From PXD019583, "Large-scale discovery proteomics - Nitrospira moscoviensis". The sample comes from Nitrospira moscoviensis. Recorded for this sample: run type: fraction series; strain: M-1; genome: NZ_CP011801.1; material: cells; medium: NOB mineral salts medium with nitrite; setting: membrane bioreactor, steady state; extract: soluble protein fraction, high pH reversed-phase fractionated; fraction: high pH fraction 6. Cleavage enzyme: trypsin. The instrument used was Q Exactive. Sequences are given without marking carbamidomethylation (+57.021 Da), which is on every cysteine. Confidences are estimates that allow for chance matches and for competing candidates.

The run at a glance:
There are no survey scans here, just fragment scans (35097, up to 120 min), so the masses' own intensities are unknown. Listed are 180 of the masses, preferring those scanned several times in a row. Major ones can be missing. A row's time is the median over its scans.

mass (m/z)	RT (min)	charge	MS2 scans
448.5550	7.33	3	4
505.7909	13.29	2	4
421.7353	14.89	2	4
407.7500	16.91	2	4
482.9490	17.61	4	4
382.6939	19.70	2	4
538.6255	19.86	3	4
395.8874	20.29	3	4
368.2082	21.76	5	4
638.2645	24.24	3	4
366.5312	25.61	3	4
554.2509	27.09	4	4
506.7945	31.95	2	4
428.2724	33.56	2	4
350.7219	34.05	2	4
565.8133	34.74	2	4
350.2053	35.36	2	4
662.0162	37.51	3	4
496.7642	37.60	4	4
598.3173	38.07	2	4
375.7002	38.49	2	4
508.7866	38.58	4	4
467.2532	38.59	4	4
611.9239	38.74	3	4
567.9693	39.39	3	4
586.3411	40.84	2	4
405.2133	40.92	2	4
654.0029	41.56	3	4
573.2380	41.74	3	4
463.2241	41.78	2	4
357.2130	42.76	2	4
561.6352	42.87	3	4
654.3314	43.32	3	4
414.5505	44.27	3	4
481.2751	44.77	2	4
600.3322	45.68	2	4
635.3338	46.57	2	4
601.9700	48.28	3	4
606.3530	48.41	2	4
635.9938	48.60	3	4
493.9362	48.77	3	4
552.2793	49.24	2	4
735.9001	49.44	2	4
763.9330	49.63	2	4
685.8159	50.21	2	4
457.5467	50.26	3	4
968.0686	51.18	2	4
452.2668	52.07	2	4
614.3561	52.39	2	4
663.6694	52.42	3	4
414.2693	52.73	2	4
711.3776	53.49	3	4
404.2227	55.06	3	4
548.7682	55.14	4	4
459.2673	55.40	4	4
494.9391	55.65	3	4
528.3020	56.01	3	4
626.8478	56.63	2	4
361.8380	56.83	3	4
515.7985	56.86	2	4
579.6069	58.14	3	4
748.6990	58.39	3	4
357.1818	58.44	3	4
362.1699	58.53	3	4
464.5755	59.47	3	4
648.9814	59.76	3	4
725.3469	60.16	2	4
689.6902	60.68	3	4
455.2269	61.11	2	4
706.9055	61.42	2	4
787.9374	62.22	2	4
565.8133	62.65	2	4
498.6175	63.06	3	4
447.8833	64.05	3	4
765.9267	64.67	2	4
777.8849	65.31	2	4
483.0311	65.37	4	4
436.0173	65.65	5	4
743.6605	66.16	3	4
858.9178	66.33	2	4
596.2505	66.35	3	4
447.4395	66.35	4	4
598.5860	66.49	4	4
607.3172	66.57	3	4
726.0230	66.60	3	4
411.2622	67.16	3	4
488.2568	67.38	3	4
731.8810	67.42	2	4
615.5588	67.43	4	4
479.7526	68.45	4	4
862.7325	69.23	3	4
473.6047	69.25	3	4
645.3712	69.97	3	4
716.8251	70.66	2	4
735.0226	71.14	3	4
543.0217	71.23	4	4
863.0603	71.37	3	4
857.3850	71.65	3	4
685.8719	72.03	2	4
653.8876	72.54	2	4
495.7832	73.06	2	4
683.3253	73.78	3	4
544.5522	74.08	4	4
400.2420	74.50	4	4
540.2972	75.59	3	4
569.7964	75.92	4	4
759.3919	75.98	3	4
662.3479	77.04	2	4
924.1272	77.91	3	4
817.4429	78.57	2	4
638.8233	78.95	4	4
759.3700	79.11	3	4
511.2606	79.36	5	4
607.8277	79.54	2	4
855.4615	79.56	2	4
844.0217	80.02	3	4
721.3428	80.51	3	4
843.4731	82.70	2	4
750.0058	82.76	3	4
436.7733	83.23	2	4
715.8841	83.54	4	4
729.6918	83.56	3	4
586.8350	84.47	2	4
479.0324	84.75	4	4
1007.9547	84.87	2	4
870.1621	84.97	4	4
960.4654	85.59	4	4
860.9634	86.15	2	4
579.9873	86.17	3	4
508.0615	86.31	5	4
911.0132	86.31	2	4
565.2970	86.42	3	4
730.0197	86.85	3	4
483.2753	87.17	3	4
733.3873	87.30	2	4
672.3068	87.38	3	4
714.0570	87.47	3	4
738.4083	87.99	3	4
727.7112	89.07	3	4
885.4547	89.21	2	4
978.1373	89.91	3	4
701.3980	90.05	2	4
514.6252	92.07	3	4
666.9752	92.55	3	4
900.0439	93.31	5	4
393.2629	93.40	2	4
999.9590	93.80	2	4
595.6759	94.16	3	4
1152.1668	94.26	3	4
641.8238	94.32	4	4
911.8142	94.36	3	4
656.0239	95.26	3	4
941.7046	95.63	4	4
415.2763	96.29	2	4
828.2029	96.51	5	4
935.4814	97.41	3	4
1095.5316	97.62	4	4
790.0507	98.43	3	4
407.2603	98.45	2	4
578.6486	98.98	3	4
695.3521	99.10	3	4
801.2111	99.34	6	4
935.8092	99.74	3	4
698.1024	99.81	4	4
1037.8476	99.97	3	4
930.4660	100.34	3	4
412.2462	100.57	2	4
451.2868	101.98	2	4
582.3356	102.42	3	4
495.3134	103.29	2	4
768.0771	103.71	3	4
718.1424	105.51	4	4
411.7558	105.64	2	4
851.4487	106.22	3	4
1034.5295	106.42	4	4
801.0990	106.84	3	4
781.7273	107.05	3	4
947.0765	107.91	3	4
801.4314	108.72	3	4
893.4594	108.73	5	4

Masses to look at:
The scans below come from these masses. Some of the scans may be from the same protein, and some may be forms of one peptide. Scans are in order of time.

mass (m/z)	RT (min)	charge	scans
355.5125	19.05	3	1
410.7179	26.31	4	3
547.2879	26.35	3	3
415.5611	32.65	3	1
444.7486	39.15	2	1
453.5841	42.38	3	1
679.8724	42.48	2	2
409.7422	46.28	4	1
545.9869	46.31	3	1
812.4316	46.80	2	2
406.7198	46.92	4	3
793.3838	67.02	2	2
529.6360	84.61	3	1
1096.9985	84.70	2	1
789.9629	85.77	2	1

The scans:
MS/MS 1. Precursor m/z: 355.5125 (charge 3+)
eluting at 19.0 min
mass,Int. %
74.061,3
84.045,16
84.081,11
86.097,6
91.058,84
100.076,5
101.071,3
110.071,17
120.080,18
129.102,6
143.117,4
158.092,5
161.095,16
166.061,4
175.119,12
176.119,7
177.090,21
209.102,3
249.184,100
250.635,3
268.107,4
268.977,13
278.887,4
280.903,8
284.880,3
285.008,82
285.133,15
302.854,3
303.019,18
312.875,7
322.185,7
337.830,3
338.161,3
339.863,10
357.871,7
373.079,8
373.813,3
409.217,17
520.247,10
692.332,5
ID: AFHATQSFR
Estimated confidence: 0.90
Next best: n/a
Fragment annotation:
immonium T	74.061
immonium Q-17	84.045
immonium Q	101.071
immonium H	110.071
immonium F	120.080
y1-17	158.092
y1	175.119
y2	322.185
b3-18	338.161
y3	409.217
y4-17	520.247
y6-17	692.332

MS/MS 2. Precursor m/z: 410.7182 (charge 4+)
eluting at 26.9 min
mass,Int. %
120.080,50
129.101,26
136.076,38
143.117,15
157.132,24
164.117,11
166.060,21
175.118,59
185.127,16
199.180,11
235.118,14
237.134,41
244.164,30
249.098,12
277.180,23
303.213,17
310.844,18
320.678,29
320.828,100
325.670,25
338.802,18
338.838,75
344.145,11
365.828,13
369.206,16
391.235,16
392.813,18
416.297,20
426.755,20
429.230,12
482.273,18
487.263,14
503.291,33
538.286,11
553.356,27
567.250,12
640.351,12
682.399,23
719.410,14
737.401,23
ID: LAAQM[+15.9949]EQAVEHLKR
Estimated confidence: 0.99
Next best: n/a
Fragment annotation:
a2	157.132
y1	175.118
b2	185.127
y4(2+)	277.180
y2	303.213
y6(2+)	391.235
y3	416.297
y7(2+)	426.755
y8-17(2+)	482.273
y4	553.356
y5	682.399

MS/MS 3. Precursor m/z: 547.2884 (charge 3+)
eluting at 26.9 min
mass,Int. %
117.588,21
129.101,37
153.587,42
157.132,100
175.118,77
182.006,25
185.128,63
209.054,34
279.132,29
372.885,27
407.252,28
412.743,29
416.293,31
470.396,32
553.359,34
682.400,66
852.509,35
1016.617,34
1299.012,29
The same neutral mass as scan 2, in a different charge state and at about the same time. Recurring here: scan 2's b2, y1, y3, y4 and y5.
ID: LAAQM[+15.9949]EQAVEHLKR
Estimated confidence: 0.90
Next best: n/a
Fragment annotation:
a2	157.132
y1	175.118
b2	185.128
y3	416.293
y4	553.359
y5	682.400
y7	852.509

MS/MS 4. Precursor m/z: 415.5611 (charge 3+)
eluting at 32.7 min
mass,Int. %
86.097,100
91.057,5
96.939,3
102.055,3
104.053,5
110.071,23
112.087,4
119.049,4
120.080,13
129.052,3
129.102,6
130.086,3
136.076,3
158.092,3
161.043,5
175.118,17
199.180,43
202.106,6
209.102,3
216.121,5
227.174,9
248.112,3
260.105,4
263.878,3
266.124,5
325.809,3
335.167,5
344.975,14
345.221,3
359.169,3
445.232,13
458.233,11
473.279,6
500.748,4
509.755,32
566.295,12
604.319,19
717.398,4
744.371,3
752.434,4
ID: LIEGAFRPGER
Estimated confidence: 0.99
Next best: n/a
Fragment annotation:
immonium L/I	86.097
immonium E	102.055
immonium R-17	112.087
immonium F	120.080
y1-17	158.092
y1	175.118
a2	199.180
b2	227.174
y8(2+)	445.232
y4	458.233
y9-18(2+)	500.748
y9(2+)	509.755
y10(2+)	566.295
y6-17	744.371
Probable co-eluting peptide: LLMQVAR, charge 2, m/z 415.75; its peaks: y3 345.221, y4 473.279, y5 604.319, y6 717.398

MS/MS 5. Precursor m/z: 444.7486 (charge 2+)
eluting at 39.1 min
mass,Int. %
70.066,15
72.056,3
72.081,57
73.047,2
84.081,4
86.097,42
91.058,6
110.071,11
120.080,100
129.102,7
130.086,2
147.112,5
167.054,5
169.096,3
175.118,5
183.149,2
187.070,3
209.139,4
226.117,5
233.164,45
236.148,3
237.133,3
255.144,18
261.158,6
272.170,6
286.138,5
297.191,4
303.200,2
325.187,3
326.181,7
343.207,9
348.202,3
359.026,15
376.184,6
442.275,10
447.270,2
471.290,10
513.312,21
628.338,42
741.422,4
ID: FLDAVAPR
Estimated confidence: 0.99
Next best: n/a
Fragment annotation:
immonium P	70.066
immonium V	72.081
immonium L/I	86.097
immonium F	120.080
int. AP	169.096
y1	175.118
int. DA	187.070
a2	233.164
y2-17	255.144
b2	261.158
y2	272.170
int. DAV	286.138
y3-17	326.181
y3	343.207
b3	376.184
y4	442.275
y5	513.312
y6	628.338
y7	741.422

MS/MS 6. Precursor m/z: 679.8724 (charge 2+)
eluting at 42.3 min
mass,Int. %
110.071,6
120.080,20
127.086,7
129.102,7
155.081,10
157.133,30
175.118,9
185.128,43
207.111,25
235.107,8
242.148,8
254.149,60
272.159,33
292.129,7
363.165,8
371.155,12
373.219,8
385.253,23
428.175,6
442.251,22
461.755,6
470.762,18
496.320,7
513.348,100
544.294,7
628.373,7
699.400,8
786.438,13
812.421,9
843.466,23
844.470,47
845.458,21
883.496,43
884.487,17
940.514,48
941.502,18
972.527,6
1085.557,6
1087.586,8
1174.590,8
ID: LASFGPSADPLRK
Estimated confidence: 0.99
Next best: n/a
Fragment annotation:
immonium F	120.080
int. GP-28	127.086
y1-18	129.102
int. GP	155.081
a2	157.133
b2	185.128
int. SF-28	207.111
int. SF	235.107
b3-18	254.149
b3	272.159
int. SFG	292.129
int. ASFG	363.165
int. PSAD	371.155
y8(2+)	442.251
y9-18(2+)	461.755
y9(2+)	470.762
y4-17	496.320
y4	513.348
y10(2+)	544.294
y5	628.373
y7	786.438
y8	883.496
y9	940.514
y10	1087.586

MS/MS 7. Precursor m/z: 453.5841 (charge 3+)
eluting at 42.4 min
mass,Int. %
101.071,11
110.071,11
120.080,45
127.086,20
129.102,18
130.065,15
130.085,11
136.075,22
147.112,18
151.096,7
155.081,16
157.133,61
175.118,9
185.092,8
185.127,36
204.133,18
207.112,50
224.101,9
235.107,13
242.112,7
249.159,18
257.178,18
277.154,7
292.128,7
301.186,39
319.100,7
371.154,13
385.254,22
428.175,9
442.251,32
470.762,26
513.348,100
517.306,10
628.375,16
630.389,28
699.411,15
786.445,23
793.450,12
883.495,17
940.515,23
The same neutral mass as scan 6, at another charge and at about the same time. The peaks in common include that scan's b2, y4, y5, y7, y8, y8(2+), y9 and y9(2+).
ID: LASFGPSADPLRK
Estimated confidence: 0.99
Next best: n/a
Fragment annotation:
immonium F	120.080
int. GP-28	127.086
y1-18	129.102
y1-17	130.085
y1	147.112
int. GP	155.081
a2	157.133
int. PS	185.092
b2	185.127
int. SF-28	207.112
int. GPS-18	224.101
int. SF	235.107
int. GPS	242.112
y4(2+)	257.178
int. SFG	292.128
int. PSAD	371.154
y8(2+)	442.251
y9(2+)	470.762
y4	513.348
y5	628.375
y6	699.411
y7	786.445
y8	883.495
y9	940.515

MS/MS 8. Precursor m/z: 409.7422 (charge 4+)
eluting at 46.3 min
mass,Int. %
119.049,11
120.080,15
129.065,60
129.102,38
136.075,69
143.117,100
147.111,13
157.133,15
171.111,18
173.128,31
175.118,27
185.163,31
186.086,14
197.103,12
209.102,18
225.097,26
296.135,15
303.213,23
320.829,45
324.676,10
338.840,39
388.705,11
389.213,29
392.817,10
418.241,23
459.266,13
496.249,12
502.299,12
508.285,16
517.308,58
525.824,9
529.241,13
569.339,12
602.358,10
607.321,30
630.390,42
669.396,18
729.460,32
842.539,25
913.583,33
ID: GAGLTVSHALVIVDRK
Estimated confidence: 0.99
Next best: n/a
Fragment annotation:
b2	129.065
y1-18	129.102
y1	147.111
b3	186.086
int. SHA	296.135
y2	303.213
b9-18(2+)	388.705
y3	418.241
y4	517.308
y9(2+)	525.824
y10(2+)	569.339
y5	630.390
y12(2+)	669.396
y6	729.460
y7	842.539
y8	913.583

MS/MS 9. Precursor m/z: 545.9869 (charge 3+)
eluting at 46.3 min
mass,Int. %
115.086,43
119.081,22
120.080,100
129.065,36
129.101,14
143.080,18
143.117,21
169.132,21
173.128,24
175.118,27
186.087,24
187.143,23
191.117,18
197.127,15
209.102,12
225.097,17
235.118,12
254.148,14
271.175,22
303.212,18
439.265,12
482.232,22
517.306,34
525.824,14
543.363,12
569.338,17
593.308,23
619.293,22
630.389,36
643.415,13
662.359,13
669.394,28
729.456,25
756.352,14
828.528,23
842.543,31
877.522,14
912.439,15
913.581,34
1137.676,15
Same neutral mass as scan 8, at another charge and at about the same time. Recurring here: scan 8's y4, y5, y6, y7, y8, y9(2+), y10(2+) and y12(2+).
ID: GAGLTVSHALVIVDRK
Estimated confidence: 0.99
Next best: n/a
Fragment annotation:
b2	129.065
y1-18	129.101
b3	186.087
y2	303.212
y4	517.306
y9(2+)	525.824
y10(2+)	569.338
y5	630.389
y12(2+)	669.394
y6	729.456
y7	842.543
y8	913.581
y10	1137.676
Probable co-eluting peptide: AAFADLHQPVTLGVHHGSYR, charge 4, m/z 544.78; its peaks: b2 143.080, y1 175.118, y4 482.232, y5 619.293, y6 756.352, y8 912.439

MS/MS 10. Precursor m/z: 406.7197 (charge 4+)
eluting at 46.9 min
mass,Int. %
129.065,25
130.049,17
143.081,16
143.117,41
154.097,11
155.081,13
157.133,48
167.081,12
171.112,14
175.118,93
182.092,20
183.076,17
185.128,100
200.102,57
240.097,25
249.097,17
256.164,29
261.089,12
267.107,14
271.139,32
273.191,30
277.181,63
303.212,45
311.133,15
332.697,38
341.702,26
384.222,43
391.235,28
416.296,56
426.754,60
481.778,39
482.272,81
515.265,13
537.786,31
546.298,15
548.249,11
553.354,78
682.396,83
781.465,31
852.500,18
Relative to scan 3, this peptide measures about 15.99 Da lighter. Recurring here: that scan's b2, y1, y3, y4, y5 and y7.
ID: LAAQMEQAVEHLKR
Estimated confidence: 0.99
Next best: n/a
Fragment annotation:
int. AA	143.081
int. AV-28	143.117
a2	157.133
int. AV	171.112
y1	175.118
b2	185.128
int. AQ	200.102
int. EH-18	249.097
b3	256.164
int. ME	261.089
int. EH	267.107
int. AAQ	271.139
y4(2+)	277.181
y2	303.212
y5-18(2+)	332.697
y5(2+)	341.702
b4	384.222
y6(2+)	391.235
y3	416.296
y7(2+)	426.754
y8-18(2+)	481.778
y8-17(2+)	482.272
b5	515.265
y9-18(2+)	546.298
y4	553.354
y5	682.396
y6	781.465
y7	852.500

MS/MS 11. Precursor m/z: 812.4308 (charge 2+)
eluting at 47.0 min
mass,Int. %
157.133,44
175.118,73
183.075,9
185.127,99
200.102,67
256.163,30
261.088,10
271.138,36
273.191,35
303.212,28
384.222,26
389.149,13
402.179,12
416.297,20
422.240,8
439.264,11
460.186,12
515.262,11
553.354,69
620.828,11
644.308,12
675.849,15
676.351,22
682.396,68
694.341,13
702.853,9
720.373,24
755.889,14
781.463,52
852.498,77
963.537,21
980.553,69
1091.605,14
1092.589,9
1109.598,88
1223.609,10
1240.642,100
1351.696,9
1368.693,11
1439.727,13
Same neutral mass as scan 10, at another charge and at about the same time. Recurring here: that scan's b5, y1, y2, y3, y4, y5, y6 and y7.
ID: LAAQMEQAVEHLKR
Estimated confidence: 0.99
Next best: n/a
Fragment annotation:
a2	157.133
y1	175.118
b2	185.127
int. AQ	200.102
b3	256.163
int. ME	261.088
int. AAQ	271.138
y2	303.212
b4	384.222
int. QME	389.149
int. AAQM	402.179
y3	416.297
int. AQME	460.186
b5	515.262
y4	553.354
y10(2+)	620.828
b6	644.308
y11-18(2+)	675.849
y11-18(2+)+i	676.351
y5	682.396
y12(2+)	720.373
y13(2+)	755.889
y6	781.463
y7	852.498
y8-17	963.537
y8	980.553
y9-18	1091.605
y9-17	1092.589
y9	1109.598
y10-17	1223.609
y10	1240.642
y11	1368.693
y12	1439.727

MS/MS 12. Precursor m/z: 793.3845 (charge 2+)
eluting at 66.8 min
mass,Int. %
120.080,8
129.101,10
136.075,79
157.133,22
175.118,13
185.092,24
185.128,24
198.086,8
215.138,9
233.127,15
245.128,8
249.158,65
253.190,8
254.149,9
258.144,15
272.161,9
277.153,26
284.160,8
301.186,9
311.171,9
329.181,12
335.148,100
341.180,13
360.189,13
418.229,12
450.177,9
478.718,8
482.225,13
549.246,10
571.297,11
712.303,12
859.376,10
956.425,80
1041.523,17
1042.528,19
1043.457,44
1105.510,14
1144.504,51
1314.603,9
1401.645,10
ID: LASGLTSPFYVDCR
Estimated confidence: 0.99
Next best: n/a
Fragment annotation:
immonium F	120.080
immonium Y	136.075
a2	157.133
y1	175.118
int. SP	185.092
b2	185.128
int. LT	215.138
int. PF	245.128
b3-18	254.149
int. SGL	258.144
b3	272.161
a4	301.186
b4-18	311.171
b4	329.181
y2	335.148
y3	450.177
y7(2+)	478.718
y4	549.246
y5	712.303
y6	859.376
y7	956.425
y8	1043.457
y9	1144.504
y11	1314.603
y12	1401.645

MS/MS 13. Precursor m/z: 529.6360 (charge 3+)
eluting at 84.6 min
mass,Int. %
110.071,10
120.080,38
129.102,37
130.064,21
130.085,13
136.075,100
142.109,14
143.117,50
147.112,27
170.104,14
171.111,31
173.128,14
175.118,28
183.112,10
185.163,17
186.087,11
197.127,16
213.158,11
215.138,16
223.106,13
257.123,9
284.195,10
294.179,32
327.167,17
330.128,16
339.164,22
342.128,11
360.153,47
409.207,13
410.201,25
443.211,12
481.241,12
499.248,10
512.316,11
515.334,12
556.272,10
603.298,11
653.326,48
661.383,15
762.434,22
ID: AVIVDDVLTSGGSLLK
Estimated confidence: 0.90
Next best: n/a
Fragment annotation:
y1-18	129.102
y1-17	130.085
a2	143.117
y1	147.112
b2	171.111
b3	284.195
y7	661.383
y8	762.434

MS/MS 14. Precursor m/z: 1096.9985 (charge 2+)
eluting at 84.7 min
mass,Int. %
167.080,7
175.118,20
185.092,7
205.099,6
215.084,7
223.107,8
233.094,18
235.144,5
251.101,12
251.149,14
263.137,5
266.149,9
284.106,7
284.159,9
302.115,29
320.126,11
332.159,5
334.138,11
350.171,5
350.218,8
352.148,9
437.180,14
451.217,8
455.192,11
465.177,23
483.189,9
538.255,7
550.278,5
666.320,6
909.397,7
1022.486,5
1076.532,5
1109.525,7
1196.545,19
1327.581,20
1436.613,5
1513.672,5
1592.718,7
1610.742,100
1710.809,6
ID: MTSYVPSVMSSLNEQTFDR selected as M+1
Estimated confidence: 0.99
Next best: n/a
Fragment annotation:
int. PS-18	167.080
y1	175.118
int. PS	185.092
a2	205.099
b2-18	215.084
int. SY-28	223.107
b2	233.094
int. YV-28	235.144
int. SY	251.101
int. YV	263.137
int. VPS-18	266.149
int. VPS	284.159
b3-18	302.115
b3	320.126
int. SYV-18	332.159
int. TSY-18	334.138
int. SYV	350.171
int. TSY	352.148
int. TSYV	451.217
a4	455.192
b4-18	465.177
b4	483.189
y4	538.255
y5	666.320
y7	909.397
y8	1022.486
y9	1109.525
y10	1196.545
y11	1327.581
y13	1513.672
y14-18	1592.718
y14	1610.742

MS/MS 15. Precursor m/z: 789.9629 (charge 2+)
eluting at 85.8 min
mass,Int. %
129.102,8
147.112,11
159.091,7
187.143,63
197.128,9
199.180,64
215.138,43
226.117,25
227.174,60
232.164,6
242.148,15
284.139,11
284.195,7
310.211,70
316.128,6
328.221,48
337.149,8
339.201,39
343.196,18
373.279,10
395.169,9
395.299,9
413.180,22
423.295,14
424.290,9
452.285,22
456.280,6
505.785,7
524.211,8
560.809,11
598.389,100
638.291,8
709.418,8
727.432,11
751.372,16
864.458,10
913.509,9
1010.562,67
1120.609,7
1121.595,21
ID: LITIQPWEPQLIK
Estimated confidence: 0.99
Next best: n/a
Fragment annotation:
y1-18	129.102
y1	147.112
immonium W	159.091
int. IT-28	187.143
int. IT-18	197.128
a2	199.180
int. IT	215.138
int. QP	226.117
b2	227.174
int. IQ	242.148
int. PW	284.139
b3-18	310.211
int. WE	316.128
b3	328.221
int. IQP	339.201
int. TIQ	343.196
y3	373.279
int. PWE-18	395.169
int. PWE	413.180
b4-18	423.295
int. PQLI	452.285
int. ITIQ	456.280
y8(2+)	505.785
y9-18(2+)	560.809
y5	598.389
int. PWEPQ	638.291
y6-18	709.418
y6	727.432
int. PWEPQL	751.372
y7	913.509
y8	1010.562
y9-18	1120.609
y9-17	1121.595

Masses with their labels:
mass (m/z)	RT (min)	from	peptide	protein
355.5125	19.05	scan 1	AFHATQSFR	pyrE
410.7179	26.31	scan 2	LAAQM[+15.9949]EQAVEHLKR	frr
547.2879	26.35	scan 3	LAAQM[+15.9949]EQAVEHLKR	frr
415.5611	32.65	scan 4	LIEGAFRPGER	pyrE
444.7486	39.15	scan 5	FLDAVAPR	GGPS
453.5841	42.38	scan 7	LASFGPSADPLRK	GGPS
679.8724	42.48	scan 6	LASFGPSADPLRK	GGPS
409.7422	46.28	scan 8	GAGLTVSHALVIVDRK	pyrE
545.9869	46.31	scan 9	GAGLTVSHALVIVDRK	pyrE
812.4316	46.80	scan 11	LAAQMEQAVEHLKR	frr
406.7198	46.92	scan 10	LAAQMEQAVEHLKR	frr
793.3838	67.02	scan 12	LASGLTSPFYVDCR	pyrE
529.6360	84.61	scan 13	AVIVDDVLTSGGSLLK	pyrE
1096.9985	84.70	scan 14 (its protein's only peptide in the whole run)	MTSYVPSVMSSLNEQTFDR selected as M+1	Putative Heat shock protein Hsp20 (A0A0K2G7W0) (rests on one peptide)
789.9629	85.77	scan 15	LITIQPWEPQLIK	frr

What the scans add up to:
- Scans 1, 4, 8, 9, 12 and 13: 5 peptides of Orotate phosphoribosyltransferase (pyrE, A0A0K2G6V4). These scans cover residues 8-16, 25-38, 110-136 and 143-158 of its 190 residues.
- Scans 2, 3, 10, 11 and 15: 2 peptides of Ribosome-recycling factor (frr, A0A0K2GB51). These scans cover residues 11-24 and 66-78 of its 187 residues.
- Scans 5, 6 and 7: 2 peptides of Geranylgeranyl pyrophosphate synthase, chloroplastic (GGPS, A0A0K2G8U0). These scans cover residues 17-24 and 275-287 of its 297 residues.